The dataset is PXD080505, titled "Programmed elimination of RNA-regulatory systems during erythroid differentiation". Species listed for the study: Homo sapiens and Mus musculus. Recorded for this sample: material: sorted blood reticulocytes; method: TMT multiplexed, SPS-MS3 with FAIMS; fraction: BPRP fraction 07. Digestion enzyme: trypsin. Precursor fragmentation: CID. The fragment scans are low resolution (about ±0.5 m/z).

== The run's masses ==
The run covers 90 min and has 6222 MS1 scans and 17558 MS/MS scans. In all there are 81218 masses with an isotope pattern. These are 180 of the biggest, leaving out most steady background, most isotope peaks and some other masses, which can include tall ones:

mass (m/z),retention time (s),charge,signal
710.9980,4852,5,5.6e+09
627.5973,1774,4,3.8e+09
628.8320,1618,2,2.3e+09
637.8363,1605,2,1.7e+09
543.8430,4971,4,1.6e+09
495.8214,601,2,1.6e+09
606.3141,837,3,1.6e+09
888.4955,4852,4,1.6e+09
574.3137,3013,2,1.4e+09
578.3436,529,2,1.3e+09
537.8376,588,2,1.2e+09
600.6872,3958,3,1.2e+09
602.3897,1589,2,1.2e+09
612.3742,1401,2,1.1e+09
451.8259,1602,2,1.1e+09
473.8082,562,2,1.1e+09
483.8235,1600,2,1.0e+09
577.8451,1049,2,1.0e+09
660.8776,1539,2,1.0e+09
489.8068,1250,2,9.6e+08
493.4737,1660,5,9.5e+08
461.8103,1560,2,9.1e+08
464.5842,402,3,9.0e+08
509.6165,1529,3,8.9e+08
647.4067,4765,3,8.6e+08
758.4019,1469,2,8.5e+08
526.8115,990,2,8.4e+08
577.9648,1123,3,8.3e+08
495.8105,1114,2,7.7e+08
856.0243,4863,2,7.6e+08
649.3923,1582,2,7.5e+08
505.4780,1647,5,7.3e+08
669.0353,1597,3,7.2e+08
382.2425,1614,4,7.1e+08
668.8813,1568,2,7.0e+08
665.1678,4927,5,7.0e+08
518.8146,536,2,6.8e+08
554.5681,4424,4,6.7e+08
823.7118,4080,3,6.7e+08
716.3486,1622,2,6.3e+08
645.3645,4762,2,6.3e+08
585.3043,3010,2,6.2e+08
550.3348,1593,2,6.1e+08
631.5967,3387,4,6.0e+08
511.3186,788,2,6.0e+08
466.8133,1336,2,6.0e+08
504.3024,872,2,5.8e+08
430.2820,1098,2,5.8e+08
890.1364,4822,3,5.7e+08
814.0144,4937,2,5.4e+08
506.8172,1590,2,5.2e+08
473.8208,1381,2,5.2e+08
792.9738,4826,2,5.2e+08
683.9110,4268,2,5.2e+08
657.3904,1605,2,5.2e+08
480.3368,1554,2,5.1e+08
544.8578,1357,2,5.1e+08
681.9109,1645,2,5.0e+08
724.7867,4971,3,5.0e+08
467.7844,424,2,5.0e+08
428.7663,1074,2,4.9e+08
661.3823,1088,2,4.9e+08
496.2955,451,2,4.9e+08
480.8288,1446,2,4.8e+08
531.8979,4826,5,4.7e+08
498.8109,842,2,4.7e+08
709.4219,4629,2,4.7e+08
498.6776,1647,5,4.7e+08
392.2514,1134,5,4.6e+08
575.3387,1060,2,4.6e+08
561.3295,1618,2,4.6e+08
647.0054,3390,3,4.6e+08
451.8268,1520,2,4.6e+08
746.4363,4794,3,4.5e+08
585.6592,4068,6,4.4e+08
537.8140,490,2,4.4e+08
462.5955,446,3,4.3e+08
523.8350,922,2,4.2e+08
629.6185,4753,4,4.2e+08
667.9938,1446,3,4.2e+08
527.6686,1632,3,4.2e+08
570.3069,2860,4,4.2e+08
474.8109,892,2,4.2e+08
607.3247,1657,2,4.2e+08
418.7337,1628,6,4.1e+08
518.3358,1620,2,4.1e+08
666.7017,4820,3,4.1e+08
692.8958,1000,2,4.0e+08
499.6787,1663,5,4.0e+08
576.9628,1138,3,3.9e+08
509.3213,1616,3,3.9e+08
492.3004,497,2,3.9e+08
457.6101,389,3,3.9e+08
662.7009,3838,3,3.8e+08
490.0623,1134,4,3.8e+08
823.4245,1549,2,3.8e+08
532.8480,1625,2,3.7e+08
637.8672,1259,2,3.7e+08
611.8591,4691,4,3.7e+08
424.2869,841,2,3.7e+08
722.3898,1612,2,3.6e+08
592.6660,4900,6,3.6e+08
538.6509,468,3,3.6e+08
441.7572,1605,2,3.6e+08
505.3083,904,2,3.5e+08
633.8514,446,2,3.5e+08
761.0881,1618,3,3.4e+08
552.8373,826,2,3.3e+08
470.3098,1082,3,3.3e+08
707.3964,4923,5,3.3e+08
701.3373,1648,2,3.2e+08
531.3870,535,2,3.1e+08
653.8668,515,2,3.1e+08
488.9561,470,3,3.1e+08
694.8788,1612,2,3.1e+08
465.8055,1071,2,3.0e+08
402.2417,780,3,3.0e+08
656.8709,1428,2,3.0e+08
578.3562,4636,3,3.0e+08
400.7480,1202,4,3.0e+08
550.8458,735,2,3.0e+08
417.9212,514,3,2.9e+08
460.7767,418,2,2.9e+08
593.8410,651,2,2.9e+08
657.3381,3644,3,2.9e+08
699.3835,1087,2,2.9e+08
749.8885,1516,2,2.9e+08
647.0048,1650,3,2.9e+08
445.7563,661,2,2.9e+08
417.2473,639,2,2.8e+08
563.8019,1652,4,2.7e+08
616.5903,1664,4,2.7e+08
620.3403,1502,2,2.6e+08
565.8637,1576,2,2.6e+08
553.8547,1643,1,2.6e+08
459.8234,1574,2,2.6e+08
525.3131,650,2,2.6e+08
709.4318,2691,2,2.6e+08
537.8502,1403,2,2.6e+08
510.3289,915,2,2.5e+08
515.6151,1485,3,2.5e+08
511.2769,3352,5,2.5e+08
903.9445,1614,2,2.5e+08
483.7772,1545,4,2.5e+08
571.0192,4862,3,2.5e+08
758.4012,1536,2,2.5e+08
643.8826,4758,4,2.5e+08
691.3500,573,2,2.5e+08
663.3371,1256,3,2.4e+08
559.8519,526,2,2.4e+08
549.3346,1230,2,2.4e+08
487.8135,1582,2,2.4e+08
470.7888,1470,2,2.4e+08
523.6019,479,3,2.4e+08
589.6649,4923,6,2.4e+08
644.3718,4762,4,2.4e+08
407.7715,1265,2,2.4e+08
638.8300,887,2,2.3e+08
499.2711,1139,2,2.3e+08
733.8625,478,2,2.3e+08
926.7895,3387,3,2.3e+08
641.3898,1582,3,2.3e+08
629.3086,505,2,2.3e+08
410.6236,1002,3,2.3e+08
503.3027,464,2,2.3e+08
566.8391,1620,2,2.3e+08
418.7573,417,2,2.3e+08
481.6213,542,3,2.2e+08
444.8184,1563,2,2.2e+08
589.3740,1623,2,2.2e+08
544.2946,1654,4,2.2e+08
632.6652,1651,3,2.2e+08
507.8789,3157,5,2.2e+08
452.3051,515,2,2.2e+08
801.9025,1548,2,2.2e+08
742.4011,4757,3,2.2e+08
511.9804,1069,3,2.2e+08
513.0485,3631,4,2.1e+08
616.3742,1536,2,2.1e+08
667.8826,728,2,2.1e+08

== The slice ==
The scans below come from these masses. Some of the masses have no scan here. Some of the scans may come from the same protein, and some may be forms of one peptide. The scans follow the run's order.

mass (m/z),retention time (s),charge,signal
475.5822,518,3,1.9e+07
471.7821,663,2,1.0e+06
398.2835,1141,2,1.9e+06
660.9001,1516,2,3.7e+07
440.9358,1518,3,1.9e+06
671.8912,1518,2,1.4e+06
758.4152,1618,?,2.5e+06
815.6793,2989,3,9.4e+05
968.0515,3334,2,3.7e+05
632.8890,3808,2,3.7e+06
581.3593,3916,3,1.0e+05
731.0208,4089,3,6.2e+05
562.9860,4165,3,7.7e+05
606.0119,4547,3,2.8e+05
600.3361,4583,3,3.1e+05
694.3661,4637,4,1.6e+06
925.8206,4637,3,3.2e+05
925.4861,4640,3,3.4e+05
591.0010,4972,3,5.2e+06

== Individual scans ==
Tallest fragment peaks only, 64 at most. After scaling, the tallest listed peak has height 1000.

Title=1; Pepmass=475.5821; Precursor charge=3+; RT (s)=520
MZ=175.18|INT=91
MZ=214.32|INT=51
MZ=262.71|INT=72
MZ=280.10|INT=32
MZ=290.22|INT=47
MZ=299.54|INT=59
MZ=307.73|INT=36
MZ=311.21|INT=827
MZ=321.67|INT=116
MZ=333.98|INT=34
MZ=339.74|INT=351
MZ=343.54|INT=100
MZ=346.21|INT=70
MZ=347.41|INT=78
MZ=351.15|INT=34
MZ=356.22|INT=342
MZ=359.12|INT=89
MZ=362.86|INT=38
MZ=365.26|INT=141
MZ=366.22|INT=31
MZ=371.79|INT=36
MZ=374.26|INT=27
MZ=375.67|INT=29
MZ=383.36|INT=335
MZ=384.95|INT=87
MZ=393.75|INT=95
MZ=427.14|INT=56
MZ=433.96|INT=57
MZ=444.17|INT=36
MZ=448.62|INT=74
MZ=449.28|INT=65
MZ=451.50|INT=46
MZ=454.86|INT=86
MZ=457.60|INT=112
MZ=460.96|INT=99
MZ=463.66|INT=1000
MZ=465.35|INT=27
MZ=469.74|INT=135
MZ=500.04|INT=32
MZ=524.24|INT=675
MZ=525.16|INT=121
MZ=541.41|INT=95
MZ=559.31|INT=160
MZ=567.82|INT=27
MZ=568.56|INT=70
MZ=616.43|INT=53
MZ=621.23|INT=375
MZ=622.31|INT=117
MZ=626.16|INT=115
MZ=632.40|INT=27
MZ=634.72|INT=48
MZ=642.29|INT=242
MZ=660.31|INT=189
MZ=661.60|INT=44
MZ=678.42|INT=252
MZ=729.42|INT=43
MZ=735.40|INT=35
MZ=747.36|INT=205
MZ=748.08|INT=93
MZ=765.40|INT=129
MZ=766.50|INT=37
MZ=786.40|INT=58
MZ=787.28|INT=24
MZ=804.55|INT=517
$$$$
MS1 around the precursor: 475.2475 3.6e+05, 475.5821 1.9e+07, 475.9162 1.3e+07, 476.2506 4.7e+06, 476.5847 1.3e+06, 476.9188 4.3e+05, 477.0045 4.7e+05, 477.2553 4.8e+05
Ranked matches:
1. [TMT6plex]-ELSTSGPPHDR - 99%
Protein: Interferon-induced, double-stranded RNA-activated protein kinase (Eif2ak2, Q03963)
Annotation: y1 (175.18); y2 (290.22); y3 (427.14); y4 (524.24); y5 (621.23); y5(2+) (311.21); y6 (678.42); y6(2+) (339.74); y7 (765.40); y7(2+) (383.36); y10(3+) (356.22); b1 (359.12); b3 (559.31); b4 (660.31); b5 (747.36); b6 (804.55); b10(2+) (626.16); b3-18 (541.41); b4-18 (642.29); b5-18(2+) (365.26); b6-18(2+) (393.75); precursor-18(3+) (469.74); y4 isotope (525.16); y5 isotope (622.31); y7 isotope (766.50)

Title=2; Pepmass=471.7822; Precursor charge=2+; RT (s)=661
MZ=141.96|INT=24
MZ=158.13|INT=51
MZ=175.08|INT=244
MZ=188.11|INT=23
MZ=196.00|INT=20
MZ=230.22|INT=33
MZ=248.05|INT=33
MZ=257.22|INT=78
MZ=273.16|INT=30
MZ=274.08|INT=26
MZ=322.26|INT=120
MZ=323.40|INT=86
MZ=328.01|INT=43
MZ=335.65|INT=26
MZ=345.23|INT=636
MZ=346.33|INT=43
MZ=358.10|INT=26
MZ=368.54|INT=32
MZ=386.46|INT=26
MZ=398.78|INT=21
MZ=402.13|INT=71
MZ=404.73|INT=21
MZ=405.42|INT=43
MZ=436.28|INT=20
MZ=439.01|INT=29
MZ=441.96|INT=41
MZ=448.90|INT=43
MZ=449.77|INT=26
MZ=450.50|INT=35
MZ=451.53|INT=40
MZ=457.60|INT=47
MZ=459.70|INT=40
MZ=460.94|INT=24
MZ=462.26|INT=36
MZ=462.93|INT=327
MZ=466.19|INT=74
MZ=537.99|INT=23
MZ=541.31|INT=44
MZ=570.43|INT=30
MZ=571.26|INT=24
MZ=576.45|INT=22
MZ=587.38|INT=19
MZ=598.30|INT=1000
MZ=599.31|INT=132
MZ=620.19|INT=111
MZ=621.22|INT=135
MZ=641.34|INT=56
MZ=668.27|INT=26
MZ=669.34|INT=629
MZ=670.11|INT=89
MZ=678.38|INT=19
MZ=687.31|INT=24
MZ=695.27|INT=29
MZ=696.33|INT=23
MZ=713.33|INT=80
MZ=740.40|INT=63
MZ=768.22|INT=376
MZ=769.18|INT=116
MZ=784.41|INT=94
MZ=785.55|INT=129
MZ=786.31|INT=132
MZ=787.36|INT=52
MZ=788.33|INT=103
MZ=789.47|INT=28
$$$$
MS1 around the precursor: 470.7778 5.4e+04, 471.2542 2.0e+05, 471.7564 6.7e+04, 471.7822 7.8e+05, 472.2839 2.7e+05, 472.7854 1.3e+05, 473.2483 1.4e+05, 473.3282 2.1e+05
Ranked matches:
1. [TMT6plex]-DGPVAVR - 80%
Protein: MKIAA0225 protein (Nup205, Q6ZQG1), if the peptide is right
Annotation: y1 (175.08); y3 (345.23); y5 (541.31); y6 (598.30); b2 (402.13); b5 (669.34); b6 (768.22); y1-17 (158.13); y2-17 (257.22); a5 (641.34); a6 (740.40); precursor-18(2+) (462.93); y6 isotope (599.31); b6 isotope (769.18)

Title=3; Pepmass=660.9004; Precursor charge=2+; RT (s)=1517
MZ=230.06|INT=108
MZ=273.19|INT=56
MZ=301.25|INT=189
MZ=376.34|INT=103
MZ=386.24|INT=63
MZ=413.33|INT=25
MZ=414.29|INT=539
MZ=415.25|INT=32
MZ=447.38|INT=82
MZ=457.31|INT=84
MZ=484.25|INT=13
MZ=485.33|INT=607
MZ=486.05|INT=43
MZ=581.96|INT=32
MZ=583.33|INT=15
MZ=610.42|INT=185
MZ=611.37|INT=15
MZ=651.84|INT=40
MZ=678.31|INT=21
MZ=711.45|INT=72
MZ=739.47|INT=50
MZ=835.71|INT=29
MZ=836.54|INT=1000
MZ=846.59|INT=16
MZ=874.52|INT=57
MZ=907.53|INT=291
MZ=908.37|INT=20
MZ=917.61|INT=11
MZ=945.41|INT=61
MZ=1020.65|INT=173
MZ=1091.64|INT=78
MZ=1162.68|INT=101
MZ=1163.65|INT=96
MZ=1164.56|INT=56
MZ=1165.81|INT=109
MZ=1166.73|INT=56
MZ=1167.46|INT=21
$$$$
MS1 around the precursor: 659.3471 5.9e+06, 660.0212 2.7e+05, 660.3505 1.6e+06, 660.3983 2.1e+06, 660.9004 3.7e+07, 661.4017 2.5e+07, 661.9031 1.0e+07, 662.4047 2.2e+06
Ranked matches:
1. [TMT6plex]-ALAPEYAK[TMT6plex] - 99%
Protein: Protein disulfide-isomerase (P4hb, P09103)
Annotation: y1 (376.34); y2 (447.38); y3 (610.42); y4 (739.47); y5 (836.54); y6 (907.53); y7 (1020.65); b1 (301.25); b2 (414.29); b3 (485.33); b5 (711.45); b6 (874.52); a1 (273.19); a2 (386.24); a3 (457.31); precursor-18(2+) (651.84); b2 isotope (415.25); y3 isotope (611.37); y6 isotope (908.37)

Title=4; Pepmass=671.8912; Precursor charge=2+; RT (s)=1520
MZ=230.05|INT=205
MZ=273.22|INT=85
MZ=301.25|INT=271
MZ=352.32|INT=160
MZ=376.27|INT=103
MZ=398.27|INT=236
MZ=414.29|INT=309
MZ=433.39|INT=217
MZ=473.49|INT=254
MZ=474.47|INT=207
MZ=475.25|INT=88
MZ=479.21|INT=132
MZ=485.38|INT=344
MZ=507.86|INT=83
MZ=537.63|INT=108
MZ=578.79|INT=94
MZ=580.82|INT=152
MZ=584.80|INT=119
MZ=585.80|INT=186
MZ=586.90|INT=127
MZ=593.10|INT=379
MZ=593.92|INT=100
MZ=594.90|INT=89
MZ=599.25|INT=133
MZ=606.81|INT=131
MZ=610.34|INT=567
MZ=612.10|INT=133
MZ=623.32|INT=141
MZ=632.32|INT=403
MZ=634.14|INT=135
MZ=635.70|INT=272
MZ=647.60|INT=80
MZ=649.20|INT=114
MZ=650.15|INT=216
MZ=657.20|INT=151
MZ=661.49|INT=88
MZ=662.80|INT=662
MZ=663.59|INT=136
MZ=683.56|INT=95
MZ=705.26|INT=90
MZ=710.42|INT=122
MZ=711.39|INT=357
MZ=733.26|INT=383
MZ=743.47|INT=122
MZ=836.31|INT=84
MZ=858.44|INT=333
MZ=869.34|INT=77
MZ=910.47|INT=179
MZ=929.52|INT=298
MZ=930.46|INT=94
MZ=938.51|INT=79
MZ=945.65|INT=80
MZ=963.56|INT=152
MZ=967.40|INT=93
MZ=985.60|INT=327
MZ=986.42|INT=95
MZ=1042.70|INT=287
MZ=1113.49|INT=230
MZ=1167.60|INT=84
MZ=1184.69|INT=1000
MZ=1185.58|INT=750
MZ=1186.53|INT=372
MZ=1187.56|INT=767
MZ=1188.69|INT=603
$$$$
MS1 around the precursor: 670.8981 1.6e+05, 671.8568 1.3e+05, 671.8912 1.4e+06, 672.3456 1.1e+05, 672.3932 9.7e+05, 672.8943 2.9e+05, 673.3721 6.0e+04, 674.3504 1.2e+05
Relative to scan 3, the neutral mass is about 21.98 Da heavier. Shared peaks include that scan's b1, b2, b3, y1 and y3. Moved by the same mass: scan 3's y5 to 858.44, y6 to 929.52, y7 to 1042.70.
Ranked matches:
1. [TMT6plex]-ALAPEYAK[TMT6plex] plus a sodium ion in place of a proton (+21.982 Da), site not determined - 90%
Protein: Protein disulfide-isomerase (P4hb, P09103)
Annotation: y1 (376.27); y3 (610.34); y5 (858.44); y6 (929.52); y7 (1042.70); b1 (301.25); b2 (414.29); b3 (485.38); b7 (967.40); a1 (273.22); precursor-18(2+) (662.80); y6 isotope (930.46)

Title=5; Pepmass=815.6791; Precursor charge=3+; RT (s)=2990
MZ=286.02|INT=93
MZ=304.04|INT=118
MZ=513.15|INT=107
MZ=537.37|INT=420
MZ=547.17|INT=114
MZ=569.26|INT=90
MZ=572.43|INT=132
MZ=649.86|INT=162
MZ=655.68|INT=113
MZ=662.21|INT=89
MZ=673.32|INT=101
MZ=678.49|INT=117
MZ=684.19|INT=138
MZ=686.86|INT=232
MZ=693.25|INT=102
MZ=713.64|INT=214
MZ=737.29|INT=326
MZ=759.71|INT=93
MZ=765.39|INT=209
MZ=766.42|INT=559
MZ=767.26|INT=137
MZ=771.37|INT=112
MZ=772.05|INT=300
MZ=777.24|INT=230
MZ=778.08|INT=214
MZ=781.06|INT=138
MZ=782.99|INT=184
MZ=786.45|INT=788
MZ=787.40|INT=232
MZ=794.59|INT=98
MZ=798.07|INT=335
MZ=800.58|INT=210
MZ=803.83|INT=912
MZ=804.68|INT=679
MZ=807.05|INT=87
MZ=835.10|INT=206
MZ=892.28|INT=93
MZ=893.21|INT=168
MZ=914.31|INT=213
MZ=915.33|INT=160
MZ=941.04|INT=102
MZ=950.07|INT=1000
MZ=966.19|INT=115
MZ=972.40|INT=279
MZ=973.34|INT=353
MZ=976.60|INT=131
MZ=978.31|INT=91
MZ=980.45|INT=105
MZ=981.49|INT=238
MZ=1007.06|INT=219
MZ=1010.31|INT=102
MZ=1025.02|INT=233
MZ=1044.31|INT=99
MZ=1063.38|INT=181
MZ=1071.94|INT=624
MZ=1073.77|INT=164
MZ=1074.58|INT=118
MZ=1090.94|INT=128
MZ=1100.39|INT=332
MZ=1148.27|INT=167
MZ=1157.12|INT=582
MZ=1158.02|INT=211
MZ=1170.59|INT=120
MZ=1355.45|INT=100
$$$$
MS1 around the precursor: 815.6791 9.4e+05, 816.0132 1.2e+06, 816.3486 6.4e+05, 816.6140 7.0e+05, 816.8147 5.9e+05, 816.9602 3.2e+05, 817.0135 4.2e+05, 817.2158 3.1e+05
Ranked matches:
1. [TMT6plex]-DNLTLWTSDQQDDDGGEGNN and a sodium ion in place of a proton (+21.982 Da), position not fixed by the fragments - 40%
Protein: 14-3-3 protein gamma (Ywhag, P61982), if the peptide is right
Annotation: y3 (304.04); y6 (547.17); y7 (662.21); y8 (777.24); y9 (914.31); b3 (572.43); b4 (673.32); b5 (786.45); b6 (972.40); b7 (1073.77); b7(2+) (537.37); b11(2+) (766.42); b12(2+) (835.10); b13(2+) (892.28); b14(2+) (950.07); b15(2+) (978.31); b16(2+) (1007.06); b17(2+) (1071.94); b18(2+) (1100.39); b19(2+) (1157.12); y3-18 (286.02); b14-18(2+) (941.04); b18-18(2+) (1090.94); b5 isotope (787.40); y9 isotope (915.33); b7 isotope (1074.58)

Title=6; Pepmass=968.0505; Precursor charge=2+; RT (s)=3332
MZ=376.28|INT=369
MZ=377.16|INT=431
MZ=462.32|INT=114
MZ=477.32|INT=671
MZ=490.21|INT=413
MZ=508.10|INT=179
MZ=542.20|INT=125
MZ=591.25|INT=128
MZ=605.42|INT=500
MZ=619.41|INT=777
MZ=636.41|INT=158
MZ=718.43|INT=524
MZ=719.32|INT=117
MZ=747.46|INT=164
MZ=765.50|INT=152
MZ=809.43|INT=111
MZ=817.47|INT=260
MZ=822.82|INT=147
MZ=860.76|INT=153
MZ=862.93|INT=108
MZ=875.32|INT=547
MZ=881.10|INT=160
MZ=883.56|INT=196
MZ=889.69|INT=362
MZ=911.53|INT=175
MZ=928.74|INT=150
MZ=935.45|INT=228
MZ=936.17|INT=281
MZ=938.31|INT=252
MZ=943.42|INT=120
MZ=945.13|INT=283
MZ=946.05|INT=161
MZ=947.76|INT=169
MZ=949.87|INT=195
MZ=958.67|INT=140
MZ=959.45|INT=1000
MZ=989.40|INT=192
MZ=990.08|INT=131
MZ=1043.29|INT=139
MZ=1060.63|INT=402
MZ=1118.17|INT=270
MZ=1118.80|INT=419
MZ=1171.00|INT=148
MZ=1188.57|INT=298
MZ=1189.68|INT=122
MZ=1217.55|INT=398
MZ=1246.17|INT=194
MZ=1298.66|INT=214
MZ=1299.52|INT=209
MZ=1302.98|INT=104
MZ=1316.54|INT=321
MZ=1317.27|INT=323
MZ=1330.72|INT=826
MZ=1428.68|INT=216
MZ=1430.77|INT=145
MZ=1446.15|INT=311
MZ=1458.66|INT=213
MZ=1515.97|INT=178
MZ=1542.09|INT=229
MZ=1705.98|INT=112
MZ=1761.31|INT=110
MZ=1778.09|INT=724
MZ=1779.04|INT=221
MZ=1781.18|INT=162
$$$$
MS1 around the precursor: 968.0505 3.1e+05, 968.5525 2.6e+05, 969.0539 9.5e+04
Ranked matches:
1. [TMT6plex]-FLEQQN[Deamidated]QVLQTK[TMT6plex] - 85%
2. [TMT6plex]-FLEQQNQ[Deamidated]VLQTK[TMT6plex] - 10%
The fragments leave the site open.
Protein: Keratin, type II cytoskeletal 1 (KRT1, P04264, Homo sapiens) (or a close relative), a common contaminant
Annotation (top candidate): y1 (376.28); y2 (477.32); y3 (605.42); y4 (718.43); y5 (817.47); y7 (1060.63); y8 (1188.57); y9 (1316.54); b1 (377.16); b2 (490.21); b3 (619.41); b4 (747.46); b5 (875.32); b8 (1217.55); b9 (1330.72); b10 (1458.66); y9-18 (1298.66); y10-17 (1428.68); a2 (462.32); a3 (591.25); a10 (1430.77); precursor-18(2+) (959.45); y8 isotope (1189.68); y9-18 isotope (1299.52)

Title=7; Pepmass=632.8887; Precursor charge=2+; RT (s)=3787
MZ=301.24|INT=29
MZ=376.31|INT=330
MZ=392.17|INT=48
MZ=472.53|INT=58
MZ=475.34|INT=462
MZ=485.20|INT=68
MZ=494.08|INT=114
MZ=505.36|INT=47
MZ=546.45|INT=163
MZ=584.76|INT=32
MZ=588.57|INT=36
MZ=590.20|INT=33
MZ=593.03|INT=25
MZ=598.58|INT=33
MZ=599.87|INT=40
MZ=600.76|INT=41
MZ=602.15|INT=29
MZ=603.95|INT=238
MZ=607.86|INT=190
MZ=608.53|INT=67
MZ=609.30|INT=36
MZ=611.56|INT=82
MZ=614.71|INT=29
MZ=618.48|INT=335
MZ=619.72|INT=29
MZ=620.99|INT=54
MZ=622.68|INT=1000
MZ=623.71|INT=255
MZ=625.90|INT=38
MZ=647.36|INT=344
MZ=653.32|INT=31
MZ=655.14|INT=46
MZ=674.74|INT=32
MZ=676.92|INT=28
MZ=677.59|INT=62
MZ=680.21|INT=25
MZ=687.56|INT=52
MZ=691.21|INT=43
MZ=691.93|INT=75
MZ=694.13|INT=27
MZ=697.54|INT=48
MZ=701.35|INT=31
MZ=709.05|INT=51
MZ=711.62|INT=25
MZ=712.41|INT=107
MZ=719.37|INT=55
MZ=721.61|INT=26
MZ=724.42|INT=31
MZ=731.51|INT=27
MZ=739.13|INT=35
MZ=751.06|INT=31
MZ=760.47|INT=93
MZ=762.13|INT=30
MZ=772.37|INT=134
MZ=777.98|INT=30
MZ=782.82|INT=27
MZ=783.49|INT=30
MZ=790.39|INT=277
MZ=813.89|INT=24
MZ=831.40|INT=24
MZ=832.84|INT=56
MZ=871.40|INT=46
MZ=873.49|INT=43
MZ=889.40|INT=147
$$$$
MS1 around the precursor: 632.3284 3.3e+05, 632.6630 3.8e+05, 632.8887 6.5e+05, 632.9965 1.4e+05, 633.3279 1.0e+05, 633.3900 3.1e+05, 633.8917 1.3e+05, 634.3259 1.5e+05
Ranked matches:
1. YDILLTAVK[TMT6plex] - 99%
Protein: Methionine aminopeptidase 2 (Metap2, O08663)
Annotation: y1 (376.31); y2 (475.34); y3 (546.45); y4 (647.36); y5 (760.47); y6 (873.49); y7(2+) (494.08); b3 (392.17); b4 (505.36); b5 (618.48); b6 (719.37); b7 (790.39); b8 (889.40); b6-18 (701.35); b7-18 (772.37); b8-18 (871.40)

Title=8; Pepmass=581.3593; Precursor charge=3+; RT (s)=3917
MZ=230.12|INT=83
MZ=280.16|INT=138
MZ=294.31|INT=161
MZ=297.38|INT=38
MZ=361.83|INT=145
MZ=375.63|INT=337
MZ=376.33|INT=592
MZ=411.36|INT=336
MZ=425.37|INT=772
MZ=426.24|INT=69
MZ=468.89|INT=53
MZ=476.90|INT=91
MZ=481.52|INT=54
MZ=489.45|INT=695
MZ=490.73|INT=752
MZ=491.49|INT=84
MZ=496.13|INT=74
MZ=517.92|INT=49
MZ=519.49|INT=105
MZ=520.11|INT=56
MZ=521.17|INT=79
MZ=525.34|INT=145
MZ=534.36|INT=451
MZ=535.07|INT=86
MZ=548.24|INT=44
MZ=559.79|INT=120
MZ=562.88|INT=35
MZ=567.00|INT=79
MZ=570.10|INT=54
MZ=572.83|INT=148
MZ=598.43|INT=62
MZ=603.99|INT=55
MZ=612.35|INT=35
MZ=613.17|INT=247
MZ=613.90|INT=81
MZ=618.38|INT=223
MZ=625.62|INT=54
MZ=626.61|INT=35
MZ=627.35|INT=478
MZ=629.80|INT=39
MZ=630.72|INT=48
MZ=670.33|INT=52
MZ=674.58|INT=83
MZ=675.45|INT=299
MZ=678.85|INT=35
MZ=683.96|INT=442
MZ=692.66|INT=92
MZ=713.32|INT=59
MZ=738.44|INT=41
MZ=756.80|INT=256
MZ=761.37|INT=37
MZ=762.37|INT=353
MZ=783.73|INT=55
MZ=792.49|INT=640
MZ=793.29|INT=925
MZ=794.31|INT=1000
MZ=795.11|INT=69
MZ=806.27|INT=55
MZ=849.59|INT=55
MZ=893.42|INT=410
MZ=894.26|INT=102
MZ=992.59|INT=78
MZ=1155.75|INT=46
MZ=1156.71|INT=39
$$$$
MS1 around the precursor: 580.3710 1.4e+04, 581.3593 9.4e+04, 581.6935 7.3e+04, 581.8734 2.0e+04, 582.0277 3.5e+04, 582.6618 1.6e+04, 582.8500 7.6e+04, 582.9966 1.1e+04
Ranked matches:
1. [TMT6plex]-K[TMT6plex]YVMSWIK[TMT6plex] - 99%
Protein: Methionine aminopeptidase 2 (Metap2, O08663)
Annotation: y1 (376.33); y2 (489.45); y3 (675.45); y4 (762.37); y5 (893.42); y6 (992.59); y7 (1155.75); b1(2+) (294.31); b2(2+) (375.63); b3 (849.59); b3(2+) (425.37); b4(2+) (490.73); b5(2+) (534.36); b6(2+) (627.35); b7(2+) (683.96); b5-18(2+) (525.34); b6-18(2+) (618.38); y5 isotope (894.26); y7 isotope (1156.71)

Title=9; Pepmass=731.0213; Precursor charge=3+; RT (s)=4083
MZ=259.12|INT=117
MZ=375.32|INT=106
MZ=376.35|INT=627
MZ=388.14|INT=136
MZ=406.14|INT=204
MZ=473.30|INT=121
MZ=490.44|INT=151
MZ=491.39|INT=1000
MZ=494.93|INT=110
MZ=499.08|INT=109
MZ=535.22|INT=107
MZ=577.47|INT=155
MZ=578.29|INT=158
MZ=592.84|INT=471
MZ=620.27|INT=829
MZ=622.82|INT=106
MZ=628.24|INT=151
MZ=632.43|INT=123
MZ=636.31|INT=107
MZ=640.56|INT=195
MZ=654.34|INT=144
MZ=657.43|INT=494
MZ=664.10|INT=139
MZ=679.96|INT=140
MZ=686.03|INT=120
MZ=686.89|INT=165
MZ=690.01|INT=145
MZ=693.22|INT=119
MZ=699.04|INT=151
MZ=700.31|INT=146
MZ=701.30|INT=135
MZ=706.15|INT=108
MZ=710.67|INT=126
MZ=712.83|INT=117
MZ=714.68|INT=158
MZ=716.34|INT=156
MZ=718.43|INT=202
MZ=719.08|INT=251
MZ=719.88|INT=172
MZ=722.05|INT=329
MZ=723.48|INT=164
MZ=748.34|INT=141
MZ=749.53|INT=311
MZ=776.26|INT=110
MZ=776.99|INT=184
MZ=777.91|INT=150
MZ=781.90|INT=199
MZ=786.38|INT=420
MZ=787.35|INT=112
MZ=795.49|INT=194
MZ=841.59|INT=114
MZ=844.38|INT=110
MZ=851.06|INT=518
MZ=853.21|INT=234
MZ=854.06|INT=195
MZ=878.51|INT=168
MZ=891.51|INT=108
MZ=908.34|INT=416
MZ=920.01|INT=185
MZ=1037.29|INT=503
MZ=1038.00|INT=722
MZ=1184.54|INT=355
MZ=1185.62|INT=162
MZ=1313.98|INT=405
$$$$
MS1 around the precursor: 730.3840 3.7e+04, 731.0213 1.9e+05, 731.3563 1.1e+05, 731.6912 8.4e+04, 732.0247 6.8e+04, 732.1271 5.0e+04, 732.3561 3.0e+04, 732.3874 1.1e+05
Ranked matches:
1. [TMT6plex]-TWDYLEFEEEEDK[TMT6plex] - 99%
Protein: Glomulin (Glmn, Q8BZM1)
Annotation: y1 (376.35); y2 (491.39); y3 (620.27); y4 (749.53); y4(2+) (375.32); y5 (878.51); y9(2+) (699.04); b3 (632.43); b4 (795.49); b7 (1184.54); b7(2+) (592.84); b8(2+) (657.43); b9(2+) (722.05); b10(2+) (786.38); b11(2+) (851.06); y2-18 (473.30); b12(2+) or b5 (908.34); b7 isotope (1185.62)

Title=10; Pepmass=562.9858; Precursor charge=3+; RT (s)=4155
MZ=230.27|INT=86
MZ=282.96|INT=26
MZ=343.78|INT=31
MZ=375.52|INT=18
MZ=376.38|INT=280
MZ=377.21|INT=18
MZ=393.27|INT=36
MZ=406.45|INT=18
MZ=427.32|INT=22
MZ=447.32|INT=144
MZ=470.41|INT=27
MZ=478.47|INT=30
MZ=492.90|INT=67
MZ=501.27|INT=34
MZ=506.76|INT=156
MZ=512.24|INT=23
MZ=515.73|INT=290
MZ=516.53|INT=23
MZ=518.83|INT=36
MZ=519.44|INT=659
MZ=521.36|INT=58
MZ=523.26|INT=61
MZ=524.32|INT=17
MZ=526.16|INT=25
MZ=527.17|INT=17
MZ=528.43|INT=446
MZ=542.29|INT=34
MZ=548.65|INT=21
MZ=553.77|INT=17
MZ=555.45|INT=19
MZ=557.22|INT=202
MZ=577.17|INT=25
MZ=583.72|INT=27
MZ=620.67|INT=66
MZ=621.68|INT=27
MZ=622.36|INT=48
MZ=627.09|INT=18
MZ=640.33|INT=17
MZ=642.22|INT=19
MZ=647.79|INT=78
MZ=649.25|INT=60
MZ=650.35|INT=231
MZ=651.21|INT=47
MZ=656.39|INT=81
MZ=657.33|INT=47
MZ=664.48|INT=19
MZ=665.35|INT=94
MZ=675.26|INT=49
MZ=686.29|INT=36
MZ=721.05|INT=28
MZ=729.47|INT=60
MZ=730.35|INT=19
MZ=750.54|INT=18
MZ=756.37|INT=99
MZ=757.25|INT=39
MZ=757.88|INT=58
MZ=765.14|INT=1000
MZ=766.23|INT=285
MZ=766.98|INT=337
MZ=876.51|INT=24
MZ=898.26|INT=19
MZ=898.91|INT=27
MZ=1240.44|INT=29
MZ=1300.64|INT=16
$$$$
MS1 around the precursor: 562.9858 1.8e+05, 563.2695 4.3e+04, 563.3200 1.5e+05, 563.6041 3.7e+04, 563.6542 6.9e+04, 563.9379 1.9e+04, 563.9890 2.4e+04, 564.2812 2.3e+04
Ranked matches:
1. [TMT6plex]-YQELINDIAK[TMT6plex], carrying a sodium ion in place of a proton (+21.982 Da) at an undetermined site - 90%
Protein: Ras GTPase-activating-like protein IQGAP1 (Iqgap1, Q9JKF1)
Annotation: y1 (376.38); y2 (447.32); y7(2+) (519.44); b1 (393.27); b2 (521.36); b3 (650.35); b5 (876.51); b9(2+) (656.39); a3 (622.36); precursor-18(3+) (557.22); y1 isotope (377.21); b3 isotope (651.21)

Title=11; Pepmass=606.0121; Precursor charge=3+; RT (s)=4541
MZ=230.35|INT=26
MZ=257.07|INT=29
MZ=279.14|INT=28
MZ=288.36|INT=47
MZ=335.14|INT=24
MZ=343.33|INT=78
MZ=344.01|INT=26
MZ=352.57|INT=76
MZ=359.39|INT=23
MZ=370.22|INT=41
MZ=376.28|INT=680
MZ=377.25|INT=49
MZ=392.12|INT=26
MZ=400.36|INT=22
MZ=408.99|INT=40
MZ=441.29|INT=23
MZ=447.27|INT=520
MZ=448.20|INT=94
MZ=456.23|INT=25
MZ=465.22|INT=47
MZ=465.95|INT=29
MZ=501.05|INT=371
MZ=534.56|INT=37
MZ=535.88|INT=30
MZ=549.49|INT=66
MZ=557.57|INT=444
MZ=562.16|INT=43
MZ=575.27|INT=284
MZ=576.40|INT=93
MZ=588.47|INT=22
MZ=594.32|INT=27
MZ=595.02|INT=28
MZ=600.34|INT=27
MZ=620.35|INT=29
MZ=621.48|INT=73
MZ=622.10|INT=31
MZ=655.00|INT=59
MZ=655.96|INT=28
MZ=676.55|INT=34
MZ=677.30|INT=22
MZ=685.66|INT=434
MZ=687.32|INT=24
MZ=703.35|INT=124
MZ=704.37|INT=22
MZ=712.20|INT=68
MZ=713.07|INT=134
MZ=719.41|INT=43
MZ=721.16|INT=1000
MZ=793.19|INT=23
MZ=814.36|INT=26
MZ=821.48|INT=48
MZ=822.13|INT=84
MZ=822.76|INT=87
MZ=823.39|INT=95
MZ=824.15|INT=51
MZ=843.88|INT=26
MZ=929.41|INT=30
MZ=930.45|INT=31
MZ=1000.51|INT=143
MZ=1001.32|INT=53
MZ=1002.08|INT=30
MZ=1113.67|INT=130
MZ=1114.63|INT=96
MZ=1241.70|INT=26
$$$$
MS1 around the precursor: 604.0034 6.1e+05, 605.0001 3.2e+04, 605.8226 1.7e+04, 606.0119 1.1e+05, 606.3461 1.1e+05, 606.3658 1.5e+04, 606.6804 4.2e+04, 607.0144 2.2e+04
Ranked matches:
1. [TMT6plex]-LNDLEDALQQAK[TMT6plex] - 99%
Protein: Keratin, type II cytoskeletal 1 (KRT1, P04264, Homo sapiens) (or a close relative), a common contaminant
Annotation: y1 (376.28); y2 (447.27); y3 (575.27); y4 (703.35); b1 (343.33); b5 (814.36); b6 (929.41); b6(2+) (465.22); b7 (1000.51); b7(2+) (501.05); b8 (1113.67); b8(2+) (557.57); b9 (1241.70); b9(2+) (621.48); b10(2+) (685.66); b11(2+) (721.16); y1 isotope (377.25); y2 isotope (448.20); y3 isotope (576.40); y4 isotope (704.37); b7 isotope (1001.32); b8 isotope (1114.63)

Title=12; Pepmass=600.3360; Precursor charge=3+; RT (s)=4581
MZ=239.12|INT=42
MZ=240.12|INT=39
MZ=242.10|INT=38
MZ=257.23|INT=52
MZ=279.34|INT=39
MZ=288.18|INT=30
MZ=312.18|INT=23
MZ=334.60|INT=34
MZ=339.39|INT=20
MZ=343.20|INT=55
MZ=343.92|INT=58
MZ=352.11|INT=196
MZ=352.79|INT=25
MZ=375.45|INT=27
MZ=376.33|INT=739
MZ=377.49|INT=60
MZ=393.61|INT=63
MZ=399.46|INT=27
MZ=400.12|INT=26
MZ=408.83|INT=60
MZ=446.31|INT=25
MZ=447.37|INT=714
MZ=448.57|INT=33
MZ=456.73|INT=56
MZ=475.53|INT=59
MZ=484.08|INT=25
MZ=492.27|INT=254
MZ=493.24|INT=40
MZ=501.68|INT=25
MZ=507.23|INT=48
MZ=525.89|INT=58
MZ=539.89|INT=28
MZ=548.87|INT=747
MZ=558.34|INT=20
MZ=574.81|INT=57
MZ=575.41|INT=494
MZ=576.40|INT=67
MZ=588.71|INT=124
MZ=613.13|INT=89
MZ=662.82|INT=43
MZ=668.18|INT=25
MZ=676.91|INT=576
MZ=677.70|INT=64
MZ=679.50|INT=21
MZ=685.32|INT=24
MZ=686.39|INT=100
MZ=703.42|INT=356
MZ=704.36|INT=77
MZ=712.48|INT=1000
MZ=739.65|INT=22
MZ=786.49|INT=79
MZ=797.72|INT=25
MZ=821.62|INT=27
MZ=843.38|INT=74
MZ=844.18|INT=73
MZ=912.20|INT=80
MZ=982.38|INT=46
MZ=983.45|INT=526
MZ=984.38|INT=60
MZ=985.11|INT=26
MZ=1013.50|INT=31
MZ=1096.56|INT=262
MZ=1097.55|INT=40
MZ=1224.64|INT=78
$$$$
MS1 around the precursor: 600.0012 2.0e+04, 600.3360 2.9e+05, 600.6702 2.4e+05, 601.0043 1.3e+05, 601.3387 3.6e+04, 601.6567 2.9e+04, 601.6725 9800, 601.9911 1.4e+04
Relative to scan 11, this peptide measures about 17.03 Da lighter. Recurring here: scan 11's b1, y1, y2, y3 and y4. Moved by the same mass, divided by the ion's charge: scan 11's b6(2+) to 456.73, b7 to 983.45, b7(2+) to 492.27, b8 to 1096.56, b8(2+) to 548.87.
Ranked matches:
1. [TMT6plex]-LN[Ammonia-loss]DLEDALQQAK[TMT6plex] - 70%
Protein: Keratin, type II cytoskeletal 1 (KRT1, P04264, Homo sapiens) (or a close relative), a common contaminant, if the peptide is right
Annotation: y1 (376.33); y2 (447.37); y3 (575.41); y3(2+) (288.18); y4 (703.42); y4(2+) (352.11); b1 (343.20); b6(2+) (456.73); b7 (983.45); b7(2+) (492.27); b8 (1096.56); b8(2+) (548.87); b9 (1224.64); b9(2+) (613.13); b10(2+) (676.91); b11(2+) (712.48); y4-17 (686.39); y1 isotope (377.49); y3 isotope (576.40); y4 isotope (704.36); b7 isotope (984.38); b8 isotope (1097.55)

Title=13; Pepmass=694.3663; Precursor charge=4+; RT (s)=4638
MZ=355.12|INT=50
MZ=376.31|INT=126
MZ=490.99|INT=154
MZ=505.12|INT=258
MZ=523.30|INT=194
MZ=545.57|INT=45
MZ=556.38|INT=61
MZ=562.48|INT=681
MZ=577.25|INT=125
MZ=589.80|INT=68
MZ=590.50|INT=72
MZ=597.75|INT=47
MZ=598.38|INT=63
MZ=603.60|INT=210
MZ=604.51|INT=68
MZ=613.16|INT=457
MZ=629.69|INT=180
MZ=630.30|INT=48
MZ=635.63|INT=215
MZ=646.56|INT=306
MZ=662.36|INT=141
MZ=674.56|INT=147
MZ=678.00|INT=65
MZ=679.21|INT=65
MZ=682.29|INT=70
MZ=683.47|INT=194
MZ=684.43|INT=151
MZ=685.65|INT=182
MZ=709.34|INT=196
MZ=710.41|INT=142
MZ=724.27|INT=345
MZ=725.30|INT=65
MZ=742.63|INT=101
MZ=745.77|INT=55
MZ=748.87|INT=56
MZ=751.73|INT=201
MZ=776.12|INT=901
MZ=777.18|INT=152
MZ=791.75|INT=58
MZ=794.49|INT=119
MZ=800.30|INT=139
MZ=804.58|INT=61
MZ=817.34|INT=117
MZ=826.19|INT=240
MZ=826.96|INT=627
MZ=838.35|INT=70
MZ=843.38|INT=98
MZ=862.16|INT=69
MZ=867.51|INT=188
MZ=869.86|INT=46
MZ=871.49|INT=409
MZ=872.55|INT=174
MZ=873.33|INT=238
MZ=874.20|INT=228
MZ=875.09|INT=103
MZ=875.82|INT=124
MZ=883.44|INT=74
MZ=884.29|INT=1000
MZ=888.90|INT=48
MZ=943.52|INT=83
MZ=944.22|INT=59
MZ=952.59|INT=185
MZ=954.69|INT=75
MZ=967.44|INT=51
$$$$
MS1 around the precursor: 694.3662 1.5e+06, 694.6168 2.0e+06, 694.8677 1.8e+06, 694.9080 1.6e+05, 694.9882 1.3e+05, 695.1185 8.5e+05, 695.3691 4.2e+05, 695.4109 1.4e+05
Ranked matches:
1. [TMT6plex]-EAFFFHDTPK[TMT6plex]EEEWFK[TMT6plex] - 99%
Protein: Type II inositol 1,4,5-trisphosphate 5-phosphatase (Inpp5b, Q8K337)
Annotation: y1 (376.31); y2 (523.30); y3 (709.34); y4 (838.35); y5 (967.44); y8(2+) (776.12); y9(2+) (826.96); y10(2+) (884.29); y11(2+) (952.59); y11(3+) (635.63); b3 (577.25); b4 (724.27); b5 (871.49); b7(2+) (562.48); b8(2+) (613.16); b12(3+) (646.56); b11(3+) or b8-18(2+) (603.60); b4 isotope (725.30); b5 isotope (872.55)

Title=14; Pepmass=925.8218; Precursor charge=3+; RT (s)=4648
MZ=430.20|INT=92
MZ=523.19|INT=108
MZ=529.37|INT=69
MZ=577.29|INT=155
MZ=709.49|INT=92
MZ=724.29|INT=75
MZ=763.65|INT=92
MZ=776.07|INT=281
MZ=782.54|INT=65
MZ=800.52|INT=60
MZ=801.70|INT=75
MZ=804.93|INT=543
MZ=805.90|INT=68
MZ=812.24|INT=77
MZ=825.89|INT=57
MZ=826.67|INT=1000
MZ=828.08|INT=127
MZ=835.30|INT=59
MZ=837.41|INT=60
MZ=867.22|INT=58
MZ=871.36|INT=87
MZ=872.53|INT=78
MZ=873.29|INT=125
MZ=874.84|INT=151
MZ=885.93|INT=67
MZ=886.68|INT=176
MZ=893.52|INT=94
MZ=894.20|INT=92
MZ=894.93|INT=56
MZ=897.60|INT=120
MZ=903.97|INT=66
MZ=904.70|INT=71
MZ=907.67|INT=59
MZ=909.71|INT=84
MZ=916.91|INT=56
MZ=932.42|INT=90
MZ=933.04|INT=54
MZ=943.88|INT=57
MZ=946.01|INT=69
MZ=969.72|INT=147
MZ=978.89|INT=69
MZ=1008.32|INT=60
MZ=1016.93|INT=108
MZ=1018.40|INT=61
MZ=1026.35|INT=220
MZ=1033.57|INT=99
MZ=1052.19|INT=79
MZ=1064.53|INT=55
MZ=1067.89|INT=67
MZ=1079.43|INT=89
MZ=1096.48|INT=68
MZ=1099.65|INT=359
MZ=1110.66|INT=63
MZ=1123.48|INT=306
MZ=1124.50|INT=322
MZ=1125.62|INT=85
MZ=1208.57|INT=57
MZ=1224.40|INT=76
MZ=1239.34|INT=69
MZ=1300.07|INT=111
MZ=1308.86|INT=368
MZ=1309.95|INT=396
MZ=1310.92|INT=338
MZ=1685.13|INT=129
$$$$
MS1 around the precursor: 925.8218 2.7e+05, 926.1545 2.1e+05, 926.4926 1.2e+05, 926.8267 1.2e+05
Ranked matches:
1. [TMT6plex]-EAFFFHDTPK[TMT6plex]EEEWFK[TMT6plex] at M+1 - 99%
Protein: Type II inositol 1,4,5-trisphosphate 5-phosphatase (Inpp5b, Q8K337)
Annotation: y2 (523.19); y3 (709.49); y6 (1096.48); y8(2+) (776.07); y9(2+) (826.67); y12(2+) (1026.35); y13(2+) (1099.65); y15(2+) (1208.57); b2 (430.20); b3 (577.29); b4 (724.29); b5 (871.36); b7 (1123.48); b8 (1224.40); b11(2+) (904.70); b13(2+) (1033.57); y6-17 (1079.43); y10-18(2+) (874.84); y12-18(2+) (1016.93)

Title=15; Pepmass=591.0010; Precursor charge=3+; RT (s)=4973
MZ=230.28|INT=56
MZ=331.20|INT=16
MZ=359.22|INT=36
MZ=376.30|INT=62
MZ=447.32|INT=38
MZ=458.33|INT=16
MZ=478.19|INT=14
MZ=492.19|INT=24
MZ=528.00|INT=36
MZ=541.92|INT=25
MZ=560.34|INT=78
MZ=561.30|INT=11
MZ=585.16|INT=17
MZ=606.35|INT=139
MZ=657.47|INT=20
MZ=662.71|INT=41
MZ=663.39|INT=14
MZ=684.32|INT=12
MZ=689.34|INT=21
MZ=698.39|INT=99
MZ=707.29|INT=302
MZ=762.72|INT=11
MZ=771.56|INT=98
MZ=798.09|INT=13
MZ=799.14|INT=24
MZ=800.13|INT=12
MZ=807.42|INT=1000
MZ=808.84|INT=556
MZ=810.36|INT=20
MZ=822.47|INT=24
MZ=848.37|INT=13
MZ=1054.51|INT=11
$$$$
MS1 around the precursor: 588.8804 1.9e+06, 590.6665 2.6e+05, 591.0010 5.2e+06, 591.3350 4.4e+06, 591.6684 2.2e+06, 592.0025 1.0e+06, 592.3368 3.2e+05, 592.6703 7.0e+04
Ranked matches:
1. [TMT6plex]-EVMQMLVELAK[TMT6plex] with a sodium ion in place of a proton (+21.982 Da) (unlocalised) - 90%
Protein: Glucose-6-phosphate isomerase (Gpi, P06745)
Annotation: y1 (376.30); y2 (447.32); y3 (560.34); y7(2+) (528.00); y10(2+) (707.29); b2 (458.33); b8(2+) (606.35); b9(2+) (662.71)

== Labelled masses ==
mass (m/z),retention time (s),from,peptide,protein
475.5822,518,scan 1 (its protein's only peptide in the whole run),[TMT6plex]-ELSTSGPPHDR,Eif2ak2 (rests on one peptide)
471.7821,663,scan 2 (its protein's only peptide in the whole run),[TMT6plex]-DGPVAVR (uncertain),"Nup205, if the peptide is right (rests on one peptide)"
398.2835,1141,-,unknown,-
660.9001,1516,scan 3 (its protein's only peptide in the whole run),[TMT6plex]-ALAPEYAK[TMT6plex],P4hb (rests on one peptide)
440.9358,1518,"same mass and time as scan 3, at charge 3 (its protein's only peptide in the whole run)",[TMT6plex]-ALAPEYAK[TMT6plex],P4hb (rests on one peptide)
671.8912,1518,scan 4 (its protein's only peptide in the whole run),[TMT6plex]-ALAPEYAK[TMT6plex] with a sodium ion in place of a proton (+21.982 Da); the site is not settled,P4hb (rests on one peptide)
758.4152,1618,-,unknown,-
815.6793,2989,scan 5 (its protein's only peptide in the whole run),[TMT6plex]-DNLTLWTSDQQDDDGGEGNN with a sodium ion in place of a proton (+21.982 Da); the site is not settled (only a guess),"Ywhag, if the peptide is right (rests on one peptide)"
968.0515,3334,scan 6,[TMT6plex]-FLEQQN[Deamidated]QVLQTK[TMT6plex] (site uncertain),"KRT1 of Homo sapiens (or a close relative), a contaminant"
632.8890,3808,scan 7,YDILLTAVK[TMT6plex],Metap2
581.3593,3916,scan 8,[TMT6plex]-K[TMT6plex]YVMSWIK[TMT6plex],Metap2
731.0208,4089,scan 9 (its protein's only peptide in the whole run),[TMT6plex]-TWDYLEFEEEEDK[TMT6plex],Glmn (rests on one peptide)
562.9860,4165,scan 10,"[TMT6plex]-YQELINDIAK[TMT6plex] plus a sodium ion in place of a proton (+21.982 Da), site not determined",Iqgap1
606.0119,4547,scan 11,[TMT6plex]-LNDLEDALQQAK[TMT6plex],"KRT1 of Homo sapiens (or a close relative), a contaminant"
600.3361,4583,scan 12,[TMT6plex]-LN[Ammonia-loss]DLEDALQQAK[TMT6plex] (uncertain),"KRT1 of Homo sapiens (or a close relative), a contaminant, if the peptide is right"
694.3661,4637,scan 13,[TMT6plex]-EAFFFHDTPK[TMT6plex]EEEWFK[TMT6plex],Inpp5b
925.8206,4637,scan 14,[TMT6plex]-EAFFFHDTPK[TMT6plex]EEEWFK[TMT6plex] at M+1,Inpp5b
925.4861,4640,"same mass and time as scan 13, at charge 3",[TMT6plex]-EAFFFHDTPK[TMT6plex]EEEWFK[TMT6plex],Inpp5b
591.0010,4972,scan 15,"[TMT6plex]-EVMQMLVELAK[TMT6plex] plus a sodium ion in place of a proton (+21.982 Da), site not determined",Gpi

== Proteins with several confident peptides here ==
- Scans 6 and 11: 2 peptides of Keratin, type II cytoskeletal 1 (KRT1, P04264, Homo sapiens), a common contaminant. These scans cover residues 200-211 and 444-455 of its 644 residues. 1 of the peptides could also come from a close relative. Scan 12 may belong here too.
- Scans 7 and 8: 2 peptides of Methionine aminopeptidase 2 (Metap2, O08663). These scans cover residues 181-188 and 273-281 of its 478 residues.